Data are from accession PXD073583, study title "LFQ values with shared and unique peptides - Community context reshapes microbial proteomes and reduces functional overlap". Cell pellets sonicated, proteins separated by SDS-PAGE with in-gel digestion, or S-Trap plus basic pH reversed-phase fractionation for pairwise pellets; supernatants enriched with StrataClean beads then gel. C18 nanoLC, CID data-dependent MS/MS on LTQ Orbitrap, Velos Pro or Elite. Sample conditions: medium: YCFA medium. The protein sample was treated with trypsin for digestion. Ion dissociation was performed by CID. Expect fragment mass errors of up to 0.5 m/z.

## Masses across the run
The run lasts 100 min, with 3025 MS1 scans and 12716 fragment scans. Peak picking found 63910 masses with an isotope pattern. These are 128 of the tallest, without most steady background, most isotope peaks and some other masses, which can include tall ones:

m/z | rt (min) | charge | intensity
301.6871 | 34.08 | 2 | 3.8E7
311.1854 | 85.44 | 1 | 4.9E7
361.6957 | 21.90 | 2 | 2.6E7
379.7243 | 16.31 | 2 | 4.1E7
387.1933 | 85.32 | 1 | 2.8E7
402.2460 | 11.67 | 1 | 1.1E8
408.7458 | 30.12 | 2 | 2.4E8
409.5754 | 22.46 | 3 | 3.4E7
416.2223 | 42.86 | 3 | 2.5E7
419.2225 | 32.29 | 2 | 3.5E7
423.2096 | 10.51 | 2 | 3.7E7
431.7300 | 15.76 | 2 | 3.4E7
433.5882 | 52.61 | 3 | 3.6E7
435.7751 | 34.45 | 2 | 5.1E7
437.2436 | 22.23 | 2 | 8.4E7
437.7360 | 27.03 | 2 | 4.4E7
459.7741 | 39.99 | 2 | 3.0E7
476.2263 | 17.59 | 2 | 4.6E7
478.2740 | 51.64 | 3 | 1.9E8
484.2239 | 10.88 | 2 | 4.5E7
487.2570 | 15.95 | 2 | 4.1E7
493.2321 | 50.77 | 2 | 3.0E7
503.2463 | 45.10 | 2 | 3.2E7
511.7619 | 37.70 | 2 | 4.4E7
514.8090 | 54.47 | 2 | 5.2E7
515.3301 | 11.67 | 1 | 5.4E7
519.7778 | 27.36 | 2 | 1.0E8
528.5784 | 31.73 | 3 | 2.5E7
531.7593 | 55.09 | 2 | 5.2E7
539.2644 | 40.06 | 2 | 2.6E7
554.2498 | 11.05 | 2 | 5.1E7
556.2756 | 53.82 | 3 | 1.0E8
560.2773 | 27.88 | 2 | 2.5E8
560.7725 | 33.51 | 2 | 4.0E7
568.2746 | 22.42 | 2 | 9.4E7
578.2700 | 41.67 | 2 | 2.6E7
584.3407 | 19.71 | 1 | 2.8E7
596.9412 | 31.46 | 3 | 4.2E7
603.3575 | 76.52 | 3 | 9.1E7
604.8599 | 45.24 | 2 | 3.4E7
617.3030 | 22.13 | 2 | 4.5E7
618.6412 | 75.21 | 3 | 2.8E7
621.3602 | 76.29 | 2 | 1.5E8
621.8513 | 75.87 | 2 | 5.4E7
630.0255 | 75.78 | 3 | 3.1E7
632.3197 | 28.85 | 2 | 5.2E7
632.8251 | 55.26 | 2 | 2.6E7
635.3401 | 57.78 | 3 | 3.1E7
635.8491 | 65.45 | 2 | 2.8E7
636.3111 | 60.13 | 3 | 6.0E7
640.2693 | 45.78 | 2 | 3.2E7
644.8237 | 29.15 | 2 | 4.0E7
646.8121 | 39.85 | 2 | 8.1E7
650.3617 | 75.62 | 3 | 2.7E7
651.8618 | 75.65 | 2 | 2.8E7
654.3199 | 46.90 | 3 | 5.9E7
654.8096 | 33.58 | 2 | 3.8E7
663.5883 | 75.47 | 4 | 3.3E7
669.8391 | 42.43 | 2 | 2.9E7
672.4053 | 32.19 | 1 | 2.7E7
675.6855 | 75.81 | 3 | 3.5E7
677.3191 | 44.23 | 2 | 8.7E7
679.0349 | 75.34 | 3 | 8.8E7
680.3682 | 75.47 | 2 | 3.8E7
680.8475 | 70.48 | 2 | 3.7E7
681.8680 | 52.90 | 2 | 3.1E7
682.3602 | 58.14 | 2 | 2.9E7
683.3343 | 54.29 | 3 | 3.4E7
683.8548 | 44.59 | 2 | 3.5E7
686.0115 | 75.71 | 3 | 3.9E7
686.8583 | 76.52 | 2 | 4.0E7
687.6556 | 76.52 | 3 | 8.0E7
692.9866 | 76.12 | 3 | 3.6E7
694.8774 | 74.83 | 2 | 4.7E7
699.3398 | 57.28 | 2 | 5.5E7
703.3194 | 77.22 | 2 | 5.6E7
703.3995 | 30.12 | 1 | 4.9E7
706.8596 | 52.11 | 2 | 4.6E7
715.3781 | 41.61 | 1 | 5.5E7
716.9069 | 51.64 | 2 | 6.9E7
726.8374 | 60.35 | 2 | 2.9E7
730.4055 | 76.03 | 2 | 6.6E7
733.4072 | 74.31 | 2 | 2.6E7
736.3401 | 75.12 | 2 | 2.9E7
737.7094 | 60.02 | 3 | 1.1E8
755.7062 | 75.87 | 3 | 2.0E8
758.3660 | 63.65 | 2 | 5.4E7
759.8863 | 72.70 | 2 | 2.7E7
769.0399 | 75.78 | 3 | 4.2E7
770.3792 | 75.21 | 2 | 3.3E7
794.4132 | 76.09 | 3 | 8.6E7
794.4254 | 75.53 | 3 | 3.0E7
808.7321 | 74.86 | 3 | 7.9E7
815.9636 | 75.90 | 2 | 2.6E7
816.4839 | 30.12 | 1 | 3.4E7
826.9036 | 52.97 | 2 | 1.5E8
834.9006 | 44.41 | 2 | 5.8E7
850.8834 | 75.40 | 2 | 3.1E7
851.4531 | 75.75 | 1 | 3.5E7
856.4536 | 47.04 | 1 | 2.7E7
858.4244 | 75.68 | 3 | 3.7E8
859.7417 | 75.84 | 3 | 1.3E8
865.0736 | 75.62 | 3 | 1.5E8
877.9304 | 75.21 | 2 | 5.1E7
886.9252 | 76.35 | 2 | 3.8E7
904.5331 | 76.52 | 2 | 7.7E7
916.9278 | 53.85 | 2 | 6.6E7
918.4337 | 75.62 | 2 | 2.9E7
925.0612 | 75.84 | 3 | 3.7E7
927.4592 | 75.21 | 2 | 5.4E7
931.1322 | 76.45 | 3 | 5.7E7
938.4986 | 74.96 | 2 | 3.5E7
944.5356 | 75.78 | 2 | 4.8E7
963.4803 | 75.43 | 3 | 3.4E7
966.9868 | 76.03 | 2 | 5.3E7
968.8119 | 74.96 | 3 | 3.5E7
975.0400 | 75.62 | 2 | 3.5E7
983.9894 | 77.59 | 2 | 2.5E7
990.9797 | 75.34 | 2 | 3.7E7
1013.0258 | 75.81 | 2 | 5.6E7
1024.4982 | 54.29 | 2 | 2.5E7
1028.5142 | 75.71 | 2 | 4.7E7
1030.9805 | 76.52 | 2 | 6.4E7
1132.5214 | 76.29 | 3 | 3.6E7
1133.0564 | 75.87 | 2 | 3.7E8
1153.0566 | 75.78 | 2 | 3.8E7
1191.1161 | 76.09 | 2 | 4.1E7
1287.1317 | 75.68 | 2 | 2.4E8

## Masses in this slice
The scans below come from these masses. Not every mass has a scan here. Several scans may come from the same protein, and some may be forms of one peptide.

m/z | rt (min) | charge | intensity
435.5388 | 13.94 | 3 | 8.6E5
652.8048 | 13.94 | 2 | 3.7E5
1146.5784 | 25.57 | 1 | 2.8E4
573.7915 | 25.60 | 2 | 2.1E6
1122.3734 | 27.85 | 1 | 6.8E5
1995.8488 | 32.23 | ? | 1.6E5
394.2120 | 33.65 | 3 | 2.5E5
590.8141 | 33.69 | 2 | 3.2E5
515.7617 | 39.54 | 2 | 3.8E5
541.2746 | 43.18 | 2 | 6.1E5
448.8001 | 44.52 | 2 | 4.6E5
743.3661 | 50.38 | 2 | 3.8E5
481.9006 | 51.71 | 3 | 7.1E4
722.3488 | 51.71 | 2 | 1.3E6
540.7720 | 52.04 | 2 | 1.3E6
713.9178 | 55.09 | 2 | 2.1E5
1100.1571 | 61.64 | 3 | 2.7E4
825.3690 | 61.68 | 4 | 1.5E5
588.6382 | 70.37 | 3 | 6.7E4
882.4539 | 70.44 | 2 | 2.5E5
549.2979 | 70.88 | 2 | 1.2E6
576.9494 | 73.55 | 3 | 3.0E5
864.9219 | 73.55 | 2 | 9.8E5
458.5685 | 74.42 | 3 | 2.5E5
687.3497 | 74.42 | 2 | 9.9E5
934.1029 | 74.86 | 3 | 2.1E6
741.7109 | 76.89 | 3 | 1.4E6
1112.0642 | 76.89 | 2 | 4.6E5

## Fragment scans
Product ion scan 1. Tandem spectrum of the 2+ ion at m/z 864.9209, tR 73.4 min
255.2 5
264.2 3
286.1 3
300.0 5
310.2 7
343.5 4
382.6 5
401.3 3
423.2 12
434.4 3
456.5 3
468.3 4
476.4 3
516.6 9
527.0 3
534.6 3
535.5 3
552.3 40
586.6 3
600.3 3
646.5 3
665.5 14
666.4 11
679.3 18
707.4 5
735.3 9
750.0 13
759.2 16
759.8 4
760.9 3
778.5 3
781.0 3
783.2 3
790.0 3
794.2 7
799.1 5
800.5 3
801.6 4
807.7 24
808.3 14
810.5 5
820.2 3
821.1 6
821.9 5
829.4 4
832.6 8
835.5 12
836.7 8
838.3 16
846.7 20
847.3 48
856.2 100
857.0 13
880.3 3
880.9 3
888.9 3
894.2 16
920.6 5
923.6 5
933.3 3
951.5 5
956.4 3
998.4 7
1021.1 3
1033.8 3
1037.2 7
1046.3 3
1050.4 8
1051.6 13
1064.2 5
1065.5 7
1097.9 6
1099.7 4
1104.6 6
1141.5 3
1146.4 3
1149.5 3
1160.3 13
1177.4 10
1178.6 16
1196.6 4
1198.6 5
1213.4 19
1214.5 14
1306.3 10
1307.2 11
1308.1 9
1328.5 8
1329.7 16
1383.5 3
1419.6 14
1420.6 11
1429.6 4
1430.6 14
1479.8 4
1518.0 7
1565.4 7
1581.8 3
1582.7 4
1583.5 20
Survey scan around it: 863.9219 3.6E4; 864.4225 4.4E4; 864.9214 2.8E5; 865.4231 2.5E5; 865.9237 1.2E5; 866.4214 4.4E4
Fragment ions: 300.0 b3, 310.2 y2, 401.3 b4, 423.2 y3, 552.3 y4, 665.5 y5, 679.3 b6, 750.0 y13-H2O++, 759.2 y13++, 778.5 y6, 807.7 y14++, 835.5 y7, 856.2 precursor-H2O++, 894.2 b8, 933.3 b9-H2O, 951.5 b9, 1046.3 b10-H2O, 1050.4 y9, 1177.4 b11, 1196.6 y10-NH3, 1213.4 y10, 1214.5 y10 13C, 1419.6 b13, 1420.6 b13 13C, 1582.7 b14
Potential peptides: {"DPSTDYQSGLLELYK": "99%"}

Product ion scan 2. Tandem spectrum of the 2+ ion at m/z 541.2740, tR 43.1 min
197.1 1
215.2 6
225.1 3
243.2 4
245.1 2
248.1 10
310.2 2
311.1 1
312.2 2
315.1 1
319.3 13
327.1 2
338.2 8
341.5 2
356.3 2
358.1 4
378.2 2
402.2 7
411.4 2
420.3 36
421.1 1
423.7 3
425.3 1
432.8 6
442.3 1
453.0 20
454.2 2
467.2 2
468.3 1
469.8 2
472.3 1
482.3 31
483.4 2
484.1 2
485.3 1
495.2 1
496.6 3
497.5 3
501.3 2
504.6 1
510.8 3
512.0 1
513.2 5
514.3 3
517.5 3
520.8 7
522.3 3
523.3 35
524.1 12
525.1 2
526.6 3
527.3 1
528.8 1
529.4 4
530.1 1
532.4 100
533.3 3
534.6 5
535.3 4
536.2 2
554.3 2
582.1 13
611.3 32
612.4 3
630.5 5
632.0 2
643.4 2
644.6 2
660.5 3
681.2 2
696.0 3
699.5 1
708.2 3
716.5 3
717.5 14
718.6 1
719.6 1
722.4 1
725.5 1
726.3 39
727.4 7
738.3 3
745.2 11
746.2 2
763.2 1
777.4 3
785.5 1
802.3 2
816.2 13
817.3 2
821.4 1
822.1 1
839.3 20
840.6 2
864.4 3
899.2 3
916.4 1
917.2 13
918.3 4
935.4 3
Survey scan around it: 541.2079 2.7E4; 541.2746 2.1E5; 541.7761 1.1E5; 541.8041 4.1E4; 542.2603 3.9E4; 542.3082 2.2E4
Fragment ions: 215.2 a2, 225.1 b2-H2O, 243.2 b2, 248.1 y2, 319.3 y3, 338.2 b3-H2O, 356.3 b3, 420.3 y7++, 482.3 y4, 483.4 y4 13C, 532.4 precursor-H2O++, 611.3 y5, 612.4 y5 13C, 726.3 y6, 727.4 y6 13C, 839.3 y7
Potential peptides: {"EILDEYATK": "99%"}

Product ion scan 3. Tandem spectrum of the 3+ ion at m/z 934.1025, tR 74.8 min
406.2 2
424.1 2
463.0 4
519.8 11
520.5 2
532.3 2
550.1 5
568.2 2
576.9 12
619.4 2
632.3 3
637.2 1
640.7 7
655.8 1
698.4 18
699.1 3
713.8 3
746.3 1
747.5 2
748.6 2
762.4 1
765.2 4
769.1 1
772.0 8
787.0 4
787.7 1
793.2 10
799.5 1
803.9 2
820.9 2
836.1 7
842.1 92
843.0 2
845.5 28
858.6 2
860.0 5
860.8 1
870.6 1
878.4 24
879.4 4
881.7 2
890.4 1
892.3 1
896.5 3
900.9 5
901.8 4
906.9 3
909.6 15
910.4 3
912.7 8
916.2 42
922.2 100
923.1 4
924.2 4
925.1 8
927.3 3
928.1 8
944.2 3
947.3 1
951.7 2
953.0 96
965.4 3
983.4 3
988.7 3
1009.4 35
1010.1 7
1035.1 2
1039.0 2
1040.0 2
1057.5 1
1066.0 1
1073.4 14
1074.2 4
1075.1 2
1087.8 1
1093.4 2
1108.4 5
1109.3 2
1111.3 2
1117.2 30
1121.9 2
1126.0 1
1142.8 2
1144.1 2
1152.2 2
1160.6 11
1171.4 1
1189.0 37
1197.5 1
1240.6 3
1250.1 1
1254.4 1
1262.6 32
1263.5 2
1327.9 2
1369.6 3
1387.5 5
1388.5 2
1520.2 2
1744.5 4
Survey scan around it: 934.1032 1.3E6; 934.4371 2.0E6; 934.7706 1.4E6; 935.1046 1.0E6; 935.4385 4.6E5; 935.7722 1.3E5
Fragment ions: 406.2 b3-H2O, 519.8 y9++, 550.1 b5-H2O, 576.9 y10++, 698.4 y12++, 772.0 y13++, 793.2 y21+++, 842.1 y22+++, 845.5 y14++, 878.4 b8-H2O, 896.5 b8, 909.6 y15++, 953.0 y16++, 965.4 b9-H2O, 983.4 b9, 1009.4 y17++, 1035.1 b18-H2O++, 1073.4 y18++, 1093.4 b10-H2O, 1111.3 b10, 1117.2 y19++, 1160.6 y20++, 1189.0 y21++, 1240.6 b11-H2O, 1262.6 y22++
Potential peptides: {"EFFGSSQLSQFM[Oxidation]DQNNPLSELTHK": "99%"}

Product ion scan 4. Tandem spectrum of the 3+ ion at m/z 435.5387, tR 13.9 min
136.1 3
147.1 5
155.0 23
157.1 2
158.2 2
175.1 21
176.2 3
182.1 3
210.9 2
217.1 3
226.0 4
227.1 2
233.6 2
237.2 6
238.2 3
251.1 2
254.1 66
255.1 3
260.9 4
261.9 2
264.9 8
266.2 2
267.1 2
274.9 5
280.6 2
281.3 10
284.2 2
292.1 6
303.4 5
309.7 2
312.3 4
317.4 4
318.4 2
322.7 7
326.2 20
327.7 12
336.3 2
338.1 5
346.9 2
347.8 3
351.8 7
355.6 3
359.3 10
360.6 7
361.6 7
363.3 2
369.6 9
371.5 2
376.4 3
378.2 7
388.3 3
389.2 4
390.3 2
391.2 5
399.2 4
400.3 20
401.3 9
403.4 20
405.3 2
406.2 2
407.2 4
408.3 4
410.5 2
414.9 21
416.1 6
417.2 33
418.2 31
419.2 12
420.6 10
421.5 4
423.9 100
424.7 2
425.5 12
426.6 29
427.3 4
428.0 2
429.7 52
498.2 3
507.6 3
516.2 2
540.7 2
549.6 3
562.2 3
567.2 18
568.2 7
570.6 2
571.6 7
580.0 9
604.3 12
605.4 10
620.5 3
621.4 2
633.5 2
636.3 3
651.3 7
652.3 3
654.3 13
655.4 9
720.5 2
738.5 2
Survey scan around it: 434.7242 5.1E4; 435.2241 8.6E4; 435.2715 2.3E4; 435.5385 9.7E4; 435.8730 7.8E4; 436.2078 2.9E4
Fragment ions: 147.1 y1, 292.1 b2, 326.2 b5++, 327.7 y5++, 429.7 precursor-H2O+++, 567.2 y4, 568.2 y4 13C, 580.0 b9++, 651.3 b5, 652.3 b5 13C, 654.3 y5
Potential peptides: {"YKEETSEYQK": "99%"}

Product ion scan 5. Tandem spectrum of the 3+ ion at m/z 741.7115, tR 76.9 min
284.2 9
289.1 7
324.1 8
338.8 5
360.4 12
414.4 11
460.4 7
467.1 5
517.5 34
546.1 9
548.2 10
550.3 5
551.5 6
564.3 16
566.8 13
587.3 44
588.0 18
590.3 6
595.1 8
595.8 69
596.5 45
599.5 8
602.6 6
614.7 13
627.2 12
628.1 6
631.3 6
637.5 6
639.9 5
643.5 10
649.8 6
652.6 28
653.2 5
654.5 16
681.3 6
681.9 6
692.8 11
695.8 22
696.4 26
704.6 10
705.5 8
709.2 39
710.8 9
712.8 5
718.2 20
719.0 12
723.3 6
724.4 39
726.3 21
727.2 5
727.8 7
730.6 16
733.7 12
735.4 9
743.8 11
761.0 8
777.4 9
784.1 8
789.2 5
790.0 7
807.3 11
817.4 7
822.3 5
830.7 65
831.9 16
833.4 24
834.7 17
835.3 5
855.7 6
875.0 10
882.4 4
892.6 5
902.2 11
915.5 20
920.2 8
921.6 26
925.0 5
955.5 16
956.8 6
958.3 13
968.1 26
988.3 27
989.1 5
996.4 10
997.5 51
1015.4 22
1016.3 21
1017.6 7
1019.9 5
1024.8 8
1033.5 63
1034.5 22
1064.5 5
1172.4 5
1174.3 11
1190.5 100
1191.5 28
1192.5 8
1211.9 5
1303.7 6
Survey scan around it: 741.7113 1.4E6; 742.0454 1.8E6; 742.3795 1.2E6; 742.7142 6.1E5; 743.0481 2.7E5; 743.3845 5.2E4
Fragment ions: 289.1 y2, 360.4 y3, 517.5 b10++, 564.3 b5, 590.3 y5, 595.8 y10++, 652.6 y11++, 695.8 b13++, 709.2 y12++, 807.3 b8, 817.4 b15++, 830.7 y15++, 833.4 y7, 875.0 b16++, 968.1 b18++, 997.5 y18++, 1033.5 b10, 1034.5 b10 13C, 1190.5 y10, 1191.5 y10 13C, 1303.7 y11
Potential peptides: {"MVFSVATALIPFLENDDANR": "99%"}

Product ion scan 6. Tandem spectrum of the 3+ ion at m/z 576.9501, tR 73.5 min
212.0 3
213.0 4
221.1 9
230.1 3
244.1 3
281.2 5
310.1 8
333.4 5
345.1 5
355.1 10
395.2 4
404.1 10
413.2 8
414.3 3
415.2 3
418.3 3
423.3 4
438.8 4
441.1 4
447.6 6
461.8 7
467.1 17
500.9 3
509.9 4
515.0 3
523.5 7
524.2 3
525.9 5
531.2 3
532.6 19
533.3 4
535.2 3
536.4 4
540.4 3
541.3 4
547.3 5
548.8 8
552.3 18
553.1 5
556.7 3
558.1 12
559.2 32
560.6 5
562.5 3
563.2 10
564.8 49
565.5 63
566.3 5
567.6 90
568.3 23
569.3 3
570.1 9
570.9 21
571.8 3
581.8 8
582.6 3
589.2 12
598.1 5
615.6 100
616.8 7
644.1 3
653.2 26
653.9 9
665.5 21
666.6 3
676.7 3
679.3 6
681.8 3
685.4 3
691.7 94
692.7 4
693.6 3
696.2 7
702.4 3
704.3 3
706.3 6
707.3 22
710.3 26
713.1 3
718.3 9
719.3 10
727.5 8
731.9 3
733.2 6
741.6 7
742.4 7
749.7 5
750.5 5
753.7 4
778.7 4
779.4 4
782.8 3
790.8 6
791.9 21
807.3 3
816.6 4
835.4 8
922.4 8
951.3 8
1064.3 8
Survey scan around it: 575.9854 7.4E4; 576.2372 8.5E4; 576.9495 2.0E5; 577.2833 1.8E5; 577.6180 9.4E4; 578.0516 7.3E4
The same neutral mass as scan 1, in a different charge state and at about the same time. Recurring here: that scan's b6, b9, y2, y3, y4, y5 and y7.
Fragment ions: 310.1 y2, 404.1 b7++, 423.3 y3, 467.1 b9-H2O++, 532.6 b10++, 552.3 y4, 570.9 precursor-H2O+++, 589.2 b11++, 653.9 b12++, 665.5 y5, 666.6 y5 13C, 679.3 b6, 710.3 b13++, 791.9 b14++, 807.3 b7, 835.4 y7, 922.4 y8, 951.3 b9, 1064.3 b10
Potential peptides: {"DPSTDYQSGLLELYK": "90%"}

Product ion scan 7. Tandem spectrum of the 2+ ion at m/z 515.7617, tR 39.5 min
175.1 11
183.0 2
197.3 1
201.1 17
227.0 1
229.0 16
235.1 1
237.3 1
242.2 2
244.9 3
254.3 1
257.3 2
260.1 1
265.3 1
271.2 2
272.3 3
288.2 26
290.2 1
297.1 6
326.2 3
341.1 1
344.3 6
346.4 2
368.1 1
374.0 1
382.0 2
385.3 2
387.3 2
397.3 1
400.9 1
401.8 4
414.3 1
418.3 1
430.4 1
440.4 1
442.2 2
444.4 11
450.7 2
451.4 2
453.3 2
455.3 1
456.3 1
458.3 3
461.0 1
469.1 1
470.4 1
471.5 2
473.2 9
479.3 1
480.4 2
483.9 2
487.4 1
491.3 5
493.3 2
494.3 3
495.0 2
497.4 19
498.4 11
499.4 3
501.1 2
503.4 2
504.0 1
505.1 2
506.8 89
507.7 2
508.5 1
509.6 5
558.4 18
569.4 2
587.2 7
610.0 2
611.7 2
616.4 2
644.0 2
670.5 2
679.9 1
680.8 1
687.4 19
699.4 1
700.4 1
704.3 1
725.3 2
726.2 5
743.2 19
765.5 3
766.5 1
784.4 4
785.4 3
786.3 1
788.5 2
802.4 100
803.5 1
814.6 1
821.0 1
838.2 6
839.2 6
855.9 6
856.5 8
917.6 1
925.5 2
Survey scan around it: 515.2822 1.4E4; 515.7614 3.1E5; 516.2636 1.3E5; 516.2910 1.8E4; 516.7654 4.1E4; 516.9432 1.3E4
Fragment ions: 175.1 y1, 201.1 a2, 229.0 b2, 288.2 y2, 326.2 b3-H2O, 401.8 y7++, 444.4 y4, 458.3 y8++, 473.2 b4, 506.8 precursor-H2O++, 558.4 y5, 587.2 b5, 687.4 y6, 725.3 b7-H2O, 743.2 b7, 784.4 y7-H2O, 802.4 y7, 803.5 y7 13C, 856.5 b8
Potential peptides: {"DLDENGVIR": "99%"}

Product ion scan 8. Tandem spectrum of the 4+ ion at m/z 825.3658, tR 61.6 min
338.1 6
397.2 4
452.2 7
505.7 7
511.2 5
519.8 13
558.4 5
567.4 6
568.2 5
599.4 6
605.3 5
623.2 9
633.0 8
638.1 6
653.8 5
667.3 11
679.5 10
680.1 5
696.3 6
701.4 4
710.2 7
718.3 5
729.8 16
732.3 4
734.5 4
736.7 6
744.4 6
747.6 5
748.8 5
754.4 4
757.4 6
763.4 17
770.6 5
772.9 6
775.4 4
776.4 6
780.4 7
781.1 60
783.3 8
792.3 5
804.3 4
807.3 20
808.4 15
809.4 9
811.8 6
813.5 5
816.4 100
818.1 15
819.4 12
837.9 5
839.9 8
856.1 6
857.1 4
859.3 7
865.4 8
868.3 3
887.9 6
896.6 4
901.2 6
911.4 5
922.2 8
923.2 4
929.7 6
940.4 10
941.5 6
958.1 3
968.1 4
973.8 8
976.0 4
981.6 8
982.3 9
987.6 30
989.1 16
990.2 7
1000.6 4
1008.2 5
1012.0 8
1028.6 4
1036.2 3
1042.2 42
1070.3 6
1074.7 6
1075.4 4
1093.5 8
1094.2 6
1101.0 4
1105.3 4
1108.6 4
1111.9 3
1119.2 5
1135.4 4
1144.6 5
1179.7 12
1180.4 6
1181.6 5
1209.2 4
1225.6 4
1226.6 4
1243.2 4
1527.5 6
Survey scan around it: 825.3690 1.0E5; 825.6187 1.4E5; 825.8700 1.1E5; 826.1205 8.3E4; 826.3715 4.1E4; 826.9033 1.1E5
Fragment ions: 338.1 y2, 452.2 y3, 519.8 b9++, 667.3 b12++, 696.3 y5, 729.8 b19+++, 763.4 b20+++, 775.4 b14++, 781.1 b21-H2O+++, 807.3 y6-H2O, 940.4 y7, 941.5 y7 13C, 1028.6 b18++, 1042.2 b27+++, 1144.6 b20++
Potential peptides: {"RVDHTDAENPVVTDEITYMTADEEDNYR": "99%"}

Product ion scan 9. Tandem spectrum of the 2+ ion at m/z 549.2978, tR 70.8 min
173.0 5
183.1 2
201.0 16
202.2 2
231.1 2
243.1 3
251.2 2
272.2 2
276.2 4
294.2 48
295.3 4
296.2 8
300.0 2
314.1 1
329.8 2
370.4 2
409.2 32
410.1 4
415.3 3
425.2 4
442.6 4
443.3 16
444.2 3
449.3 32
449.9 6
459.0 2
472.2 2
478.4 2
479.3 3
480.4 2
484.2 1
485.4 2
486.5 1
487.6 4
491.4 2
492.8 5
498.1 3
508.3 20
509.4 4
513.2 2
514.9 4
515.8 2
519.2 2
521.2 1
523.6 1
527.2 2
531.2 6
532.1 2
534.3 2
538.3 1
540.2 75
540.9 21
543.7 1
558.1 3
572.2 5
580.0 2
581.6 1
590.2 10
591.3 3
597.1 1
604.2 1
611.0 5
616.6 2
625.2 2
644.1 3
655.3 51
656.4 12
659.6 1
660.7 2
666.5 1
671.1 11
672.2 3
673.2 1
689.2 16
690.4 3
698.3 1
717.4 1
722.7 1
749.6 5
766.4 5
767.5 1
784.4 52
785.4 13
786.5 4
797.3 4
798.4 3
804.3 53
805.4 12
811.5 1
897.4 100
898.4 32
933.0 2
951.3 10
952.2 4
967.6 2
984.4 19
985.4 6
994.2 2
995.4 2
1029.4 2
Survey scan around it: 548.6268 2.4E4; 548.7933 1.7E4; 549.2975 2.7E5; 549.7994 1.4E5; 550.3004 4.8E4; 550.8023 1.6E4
Fragment ions: 173.0 a2, 201.0 b2, 294.2 y2, 296.2 b3-H2O, 409.2 y3, 410.1 y3 13C, 425.2 b4-H2O, 443.3 b4, 444.2 b4 13C, 449.3 y7++, 492.8 y8++, 508.3 y4, 509.4 y4 13C, 540.2 precursor-H2O++, 572.2 b5-H2O, 590.2 b5, 591.3 b5 13C, 655.3 y5, 656.4 y5 13C, 671.1 b6-H2O, 672.2 b6-H2O 13C, 689.2 b6, 690.4 b6 13C, 766.4 y6-H2O, 767.5 y6-H2O 13C, 784.4 y6, 785.4 y6 13C, 804.3 b7, 805.4 b7 13C, 897.4 y7, 898.4 y7 13C, 951.3 b8, 952.2 b8 13C, 984.4 y8, 985.4 y8 13C
Potential peptides: {"LSLEFVDFK": "99%"}

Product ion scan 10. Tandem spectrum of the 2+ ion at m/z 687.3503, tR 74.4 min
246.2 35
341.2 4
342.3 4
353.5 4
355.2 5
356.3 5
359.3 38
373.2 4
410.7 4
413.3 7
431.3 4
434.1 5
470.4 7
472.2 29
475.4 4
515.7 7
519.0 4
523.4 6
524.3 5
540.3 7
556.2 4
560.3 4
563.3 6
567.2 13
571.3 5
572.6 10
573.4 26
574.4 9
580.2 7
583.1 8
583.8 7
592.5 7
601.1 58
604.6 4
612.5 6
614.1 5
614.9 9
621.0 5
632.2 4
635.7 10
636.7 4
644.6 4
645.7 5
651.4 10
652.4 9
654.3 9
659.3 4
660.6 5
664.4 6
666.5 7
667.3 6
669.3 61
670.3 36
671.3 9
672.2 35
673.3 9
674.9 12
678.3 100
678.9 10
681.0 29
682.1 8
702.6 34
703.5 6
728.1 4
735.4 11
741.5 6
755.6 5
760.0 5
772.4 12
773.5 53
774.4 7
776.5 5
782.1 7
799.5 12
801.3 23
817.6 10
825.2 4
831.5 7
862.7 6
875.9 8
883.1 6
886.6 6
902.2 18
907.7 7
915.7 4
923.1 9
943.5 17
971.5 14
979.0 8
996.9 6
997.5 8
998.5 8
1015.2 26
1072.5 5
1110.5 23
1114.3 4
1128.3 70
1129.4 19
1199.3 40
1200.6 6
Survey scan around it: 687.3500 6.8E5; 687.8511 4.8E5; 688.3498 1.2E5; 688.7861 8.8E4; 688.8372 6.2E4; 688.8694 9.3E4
Fragment ions: 246.2 y2, 341.2 y3-H2O, 359.3 y3, 472.2 y4, 556.2 y5-NH3, 573.4 y5, 574.4 y5 13C, 583.1 b6-H2O, 601.1 b6, 654.3 b7-H2O, 672.2 b7, 673.3 b7 13C, 678.3 precursor-H2O++, 702.6 y6, 703.5 y6 13C, 773.5 y7, 774.4 y7 13C, 801.3 b8, 902.2 b9, 943.5 y9, 997.5 b10-H2O, 1015.2 b10, 1072.5 y10, 1110.5 b11-H2O, 1128.3 b11, 1129.4 b11 13C, 1199.3 b12
Potential peptides: {"DDAEGLAETILAR": "99%"}

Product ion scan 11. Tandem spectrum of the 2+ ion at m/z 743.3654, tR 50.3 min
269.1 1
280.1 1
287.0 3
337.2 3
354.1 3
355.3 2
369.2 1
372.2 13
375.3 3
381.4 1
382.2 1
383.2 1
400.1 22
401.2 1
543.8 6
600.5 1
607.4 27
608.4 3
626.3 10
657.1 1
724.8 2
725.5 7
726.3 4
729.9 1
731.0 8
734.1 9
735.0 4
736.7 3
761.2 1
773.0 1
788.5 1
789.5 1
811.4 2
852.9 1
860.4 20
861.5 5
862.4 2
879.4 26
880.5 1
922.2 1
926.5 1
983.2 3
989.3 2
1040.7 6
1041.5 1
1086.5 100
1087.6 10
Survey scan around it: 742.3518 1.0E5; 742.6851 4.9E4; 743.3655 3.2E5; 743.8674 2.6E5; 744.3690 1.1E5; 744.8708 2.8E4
Fragment ions: 287.0 b3, 372.2 a4, 400.1 b4, 401.2 b4 13C, 543.8 y10++, 607.4 y5, 608.4 y5 13C, 626.3 b6, 734.1 precursor-H2O++, 860.4 y8, 879.4 b9, 880.5 b9 13C, 989.3 y9, 1086.5 y10, 1087.6 y10 13C
Potential peptides: {"GDNIPEPGVPESFK": "99%"}

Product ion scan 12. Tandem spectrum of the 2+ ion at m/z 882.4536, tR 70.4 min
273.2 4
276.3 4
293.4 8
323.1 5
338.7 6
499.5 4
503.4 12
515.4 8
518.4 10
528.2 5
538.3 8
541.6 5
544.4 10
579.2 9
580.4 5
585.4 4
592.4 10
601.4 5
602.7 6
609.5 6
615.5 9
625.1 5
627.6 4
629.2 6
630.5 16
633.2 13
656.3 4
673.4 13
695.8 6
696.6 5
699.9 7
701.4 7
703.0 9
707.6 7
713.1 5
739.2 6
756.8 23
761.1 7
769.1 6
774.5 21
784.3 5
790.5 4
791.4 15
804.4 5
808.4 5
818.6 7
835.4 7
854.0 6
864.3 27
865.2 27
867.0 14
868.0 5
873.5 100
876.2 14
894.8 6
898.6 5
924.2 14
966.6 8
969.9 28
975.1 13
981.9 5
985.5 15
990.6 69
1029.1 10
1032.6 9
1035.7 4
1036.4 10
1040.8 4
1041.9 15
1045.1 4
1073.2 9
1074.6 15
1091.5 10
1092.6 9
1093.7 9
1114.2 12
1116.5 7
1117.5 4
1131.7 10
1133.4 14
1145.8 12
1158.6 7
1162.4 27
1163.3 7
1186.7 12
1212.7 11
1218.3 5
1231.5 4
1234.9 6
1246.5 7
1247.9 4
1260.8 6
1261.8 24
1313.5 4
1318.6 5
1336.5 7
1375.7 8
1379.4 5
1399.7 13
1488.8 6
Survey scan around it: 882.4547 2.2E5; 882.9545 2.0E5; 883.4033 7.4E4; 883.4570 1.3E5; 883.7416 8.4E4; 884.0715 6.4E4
Fragment ions: 276.3 y2, 503.4 b5, 518.4 y5, 585.4 b6-NH3, 673.4 b7, 774.5 b8, 790.5 y15++, 873.5 precursor-H2O++, 966.6 b10-H2O, 990.6 y9, 1074.6 y10-NH3, 1131.7 b11, 1261.8 y12, 1375.7 y13, 1488.8 b15
Potential peptides: {"ALGFNVATPIFDGANEK": "99%"}

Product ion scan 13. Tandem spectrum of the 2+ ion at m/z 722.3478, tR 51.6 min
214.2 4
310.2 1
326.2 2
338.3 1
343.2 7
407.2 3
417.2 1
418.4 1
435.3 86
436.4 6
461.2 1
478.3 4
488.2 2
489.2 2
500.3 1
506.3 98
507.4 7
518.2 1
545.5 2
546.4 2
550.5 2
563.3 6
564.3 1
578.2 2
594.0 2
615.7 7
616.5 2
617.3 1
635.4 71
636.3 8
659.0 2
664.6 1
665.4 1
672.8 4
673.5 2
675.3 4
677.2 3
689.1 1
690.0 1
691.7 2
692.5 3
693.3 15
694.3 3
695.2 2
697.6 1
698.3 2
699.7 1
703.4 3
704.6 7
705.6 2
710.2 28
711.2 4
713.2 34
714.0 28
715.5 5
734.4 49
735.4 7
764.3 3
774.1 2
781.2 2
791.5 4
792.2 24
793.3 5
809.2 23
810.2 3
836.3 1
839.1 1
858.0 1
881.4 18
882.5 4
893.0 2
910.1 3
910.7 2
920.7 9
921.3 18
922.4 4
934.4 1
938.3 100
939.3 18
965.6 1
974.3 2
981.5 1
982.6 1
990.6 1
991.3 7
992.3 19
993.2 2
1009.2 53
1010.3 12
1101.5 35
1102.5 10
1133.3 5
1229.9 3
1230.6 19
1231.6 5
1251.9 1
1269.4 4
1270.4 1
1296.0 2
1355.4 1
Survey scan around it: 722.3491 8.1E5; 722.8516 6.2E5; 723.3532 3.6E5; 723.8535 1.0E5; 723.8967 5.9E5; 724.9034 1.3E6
Fragment ions: 214.2 b2, 343.2 b3, 435.3 y3, 436.4 y3 13C, 478.3 a4, 506.3 y4 or b4, 546.4 b5-NH3, 563.3 b5, 564.3 b5 13C, 635.4 y5, 636.3 y5 13C, 672.8 y11++, 693.3 b6-NH3, 694.3 b6-NH3 13C, 710.2 b6, 711.2 b6 13C, 713.2 precursor-H2O++, 734.4 y6, 735.4 y6 13C, 791.5 b7-H2O, 792.2 b7-NH3, 793.3 b7-NH3 13C, 809.2 b7, 810.2 b7 13C, 881.4 y7, 882.5 y7 13C, 921.3 b8-NH3 or y8-NH3, 938.3 y8 or b8, 991.3 b9-H2O, 992.3 b9-NH3, 993.2 b9-NH3 13C, 1009.2 b9, 1010.3 b9 13C, 1101.5 y9, 1102.5 y9 13C, 1230.6 y10, 1231.6 y10 13C
Potential peptides: {"VNEYGFVEAPYR": "99%"}

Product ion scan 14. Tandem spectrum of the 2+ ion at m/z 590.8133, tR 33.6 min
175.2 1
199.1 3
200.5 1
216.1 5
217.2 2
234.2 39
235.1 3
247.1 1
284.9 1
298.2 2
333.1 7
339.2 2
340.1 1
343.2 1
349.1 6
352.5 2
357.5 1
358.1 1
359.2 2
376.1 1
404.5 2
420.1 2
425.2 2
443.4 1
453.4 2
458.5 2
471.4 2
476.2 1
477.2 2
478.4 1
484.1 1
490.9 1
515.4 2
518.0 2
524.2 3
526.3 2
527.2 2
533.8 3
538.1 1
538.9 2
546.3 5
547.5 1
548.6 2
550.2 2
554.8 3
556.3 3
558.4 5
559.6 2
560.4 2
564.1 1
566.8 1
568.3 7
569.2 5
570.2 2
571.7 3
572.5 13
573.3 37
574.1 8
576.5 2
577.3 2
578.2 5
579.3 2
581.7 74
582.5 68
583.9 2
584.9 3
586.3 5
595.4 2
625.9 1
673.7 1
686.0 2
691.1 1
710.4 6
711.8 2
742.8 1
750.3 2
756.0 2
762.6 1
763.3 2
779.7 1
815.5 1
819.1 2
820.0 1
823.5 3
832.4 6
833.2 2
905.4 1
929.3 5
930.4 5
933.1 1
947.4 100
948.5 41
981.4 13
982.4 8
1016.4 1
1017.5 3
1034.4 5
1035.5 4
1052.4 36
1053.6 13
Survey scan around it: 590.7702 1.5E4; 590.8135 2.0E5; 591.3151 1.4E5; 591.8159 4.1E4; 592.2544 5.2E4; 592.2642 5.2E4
Fragment ions: 216.1 y2-H2O, 234.2 y2, 298.2 y5++, 349.1 y3, 568.3 b6-H2O, 578.2 y5-NH3, 579.3 y5-NH3 13C, 581.7 precursor-H2O++, 586.3 b6, 595.4 y5, 710.4 y6, 823.5 y7, 832.4 b8, 929.3 b9-H2O, 930.4 b9-NH3, 947.4 b9, 948.5 b9 13C, 981.4 y9, 982.4 y9 13C, 1017.5 b10-NH3, 1052.4 y10
Potential peptides: {"KAGTIDFVDSK": "99%"}

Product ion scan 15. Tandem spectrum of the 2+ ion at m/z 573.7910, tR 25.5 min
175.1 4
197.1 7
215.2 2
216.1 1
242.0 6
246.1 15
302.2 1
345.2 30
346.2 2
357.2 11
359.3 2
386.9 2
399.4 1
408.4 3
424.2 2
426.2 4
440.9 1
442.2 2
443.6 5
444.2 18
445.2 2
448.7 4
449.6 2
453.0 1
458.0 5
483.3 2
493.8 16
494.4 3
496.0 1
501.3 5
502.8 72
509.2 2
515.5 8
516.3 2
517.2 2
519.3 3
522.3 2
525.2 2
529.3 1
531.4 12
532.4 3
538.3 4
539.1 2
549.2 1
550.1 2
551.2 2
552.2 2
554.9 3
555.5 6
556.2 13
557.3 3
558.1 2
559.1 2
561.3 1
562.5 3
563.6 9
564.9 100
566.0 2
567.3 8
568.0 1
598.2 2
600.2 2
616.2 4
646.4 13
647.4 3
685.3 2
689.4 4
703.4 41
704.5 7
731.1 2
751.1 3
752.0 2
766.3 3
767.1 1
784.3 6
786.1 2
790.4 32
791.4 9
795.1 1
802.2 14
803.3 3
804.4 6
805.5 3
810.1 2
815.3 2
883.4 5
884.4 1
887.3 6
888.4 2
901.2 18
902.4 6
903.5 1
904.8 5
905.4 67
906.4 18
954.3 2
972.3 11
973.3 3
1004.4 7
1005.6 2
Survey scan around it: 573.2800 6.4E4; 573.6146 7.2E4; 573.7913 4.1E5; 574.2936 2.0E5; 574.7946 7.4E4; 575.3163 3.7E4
Fragment ions: 175.1 y1, 246.1 y2, 345.2 y3, 357.2 b4, 426.2 b5-H2O, 444.2 b5 or y4, 493.8 y10-H2O++, 501.3 b6, 502.8 y10++, 531.4 y5, 532.4 y5 13C, 564.9 precursor-H2O++, 616.2 b7, 646.4 y6, 647.4 y6 13C, 703.4 y7, 704.5 y7 13C, 784.3 b9-H2O, 790.4 y8, 791.4 y8 13C, 802.2 b9, 803.3 b9 13C, 883.4 b10-H2O, 884.4 b10-H2O 13C, 887.3 y9-H2O, 905.4 y9, 906.4 y9 13C, 954.3 b11-H2O, 972.3 b11, 973.3 b11 13C, 1004.4 y10, 1005.6 y10 13C
Potential peptides: {"AAVDSGDSVVAR": "99%"}

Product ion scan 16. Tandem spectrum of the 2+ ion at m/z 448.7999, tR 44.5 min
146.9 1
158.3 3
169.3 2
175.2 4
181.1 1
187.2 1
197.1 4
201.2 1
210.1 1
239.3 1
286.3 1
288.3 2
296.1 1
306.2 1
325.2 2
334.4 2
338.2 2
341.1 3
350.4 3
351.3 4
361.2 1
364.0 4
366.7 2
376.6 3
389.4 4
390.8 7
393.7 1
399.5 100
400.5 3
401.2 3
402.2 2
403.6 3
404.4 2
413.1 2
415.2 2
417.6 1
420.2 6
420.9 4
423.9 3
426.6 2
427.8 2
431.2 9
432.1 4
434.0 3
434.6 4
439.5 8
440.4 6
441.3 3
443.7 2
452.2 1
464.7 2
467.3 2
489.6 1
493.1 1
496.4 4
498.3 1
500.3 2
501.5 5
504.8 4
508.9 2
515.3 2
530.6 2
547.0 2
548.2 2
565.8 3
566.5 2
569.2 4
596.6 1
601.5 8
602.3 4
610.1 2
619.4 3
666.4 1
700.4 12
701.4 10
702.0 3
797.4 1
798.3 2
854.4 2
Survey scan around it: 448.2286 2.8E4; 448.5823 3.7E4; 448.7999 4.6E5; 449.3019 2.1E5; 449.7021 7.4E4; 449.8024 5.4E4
Fragment ions: 169.3 a2, 175.2 y1, 197.1 b2, 288.3 y2, 399.5 y7++, 496.4 b5, 601.5 y5, 602.3 y5 13C, 700.4 y6
Potential peptides: {"VPVTVLIR": "99%"}

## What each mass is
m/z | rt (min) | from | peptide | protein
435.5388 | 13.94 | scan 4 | YKEETSEYQK | rpoB
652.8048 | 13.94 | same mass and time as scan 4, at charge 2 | YKEETSEYQK | rpoB
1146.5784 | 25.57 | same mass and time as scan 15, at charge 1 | AAVDSGDSVVAR | rpoB
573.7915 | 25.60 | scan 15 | AAVDSGDSVVAR | rpoB
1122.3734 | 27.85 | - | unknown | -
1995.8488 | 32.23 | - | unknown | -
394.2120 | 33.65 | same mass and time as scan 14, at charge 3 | KAGTIDFVDSK | rpoB
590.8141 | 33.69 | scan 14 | KAGTIDFVDSK | rpoB
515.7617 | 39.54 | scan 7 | DLDENGVIR | rpoB
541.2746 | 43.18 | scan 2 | EILDEYATK | rpoB
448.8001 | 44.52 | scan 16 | VPVTVLIR | rpoB
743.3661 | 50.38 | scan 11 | GDNIPEPGVPESFK | rpoB
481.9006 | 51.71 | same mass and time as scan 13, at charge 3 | VNEYGFVEAPYR | rpoB
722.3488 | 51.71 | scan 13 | VNEYGFVEAPYR | rpoB
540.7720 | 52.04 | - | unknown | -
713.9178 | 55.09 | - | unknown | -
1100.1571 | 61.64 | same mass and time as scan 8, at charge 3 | RVDHTDAENPVVTDEITYMTADEEDNYR | rpoB
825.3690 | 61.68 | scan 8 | RVDHTDAENPVVTDEITYMTADEEDNYR | rpoB
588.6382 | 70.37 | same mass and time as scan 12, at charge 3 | ALGFNVATPIFDGANEK | rpoB
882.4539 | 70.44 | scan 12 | ALGFNVATPIFDGANEK | rpoB
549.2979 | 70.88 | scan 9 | LSLEFVDFK | rpoB
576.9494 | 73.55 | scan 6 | DPSTDYQSGLLELYK | rpoB
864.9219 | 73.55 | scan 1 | DPSTDYQSGLLELYK | rpoB
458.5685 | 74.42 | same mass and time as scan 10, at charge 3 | DDAEGLAETILAR | rpoB
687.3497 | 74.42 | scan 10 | DDAEGLAETILAR | rpoB
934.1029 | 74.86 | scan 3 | EFFGSSQLSQFM[Oxidation]DQNNPLSELTHK | rpoB
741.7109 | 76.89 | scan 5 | MVFSVATALIPFLENDDANR | rpoB
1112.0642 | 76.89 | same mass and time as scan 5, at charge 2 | MVFSVATALIPFLENDDANR | rpoB

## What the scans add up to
- Scans 1, 2, 3, 4, 5, 6, 7, 8, 9, 10, 11, 12, 13, 14, 15 and 16: 15 peptides of DNA-directed RNA polymerase subunit beta (rpoB, A0A1M5ZRY5, Butyrivibrio fibrisolvens). These scans cover residues 64-72, 194-201, 228-242, 373-394, 487-510, 564-603, 626-635, 647-666, 696-718, 845-853, 1004-1020 and 1178-1191 of its 1289 residues.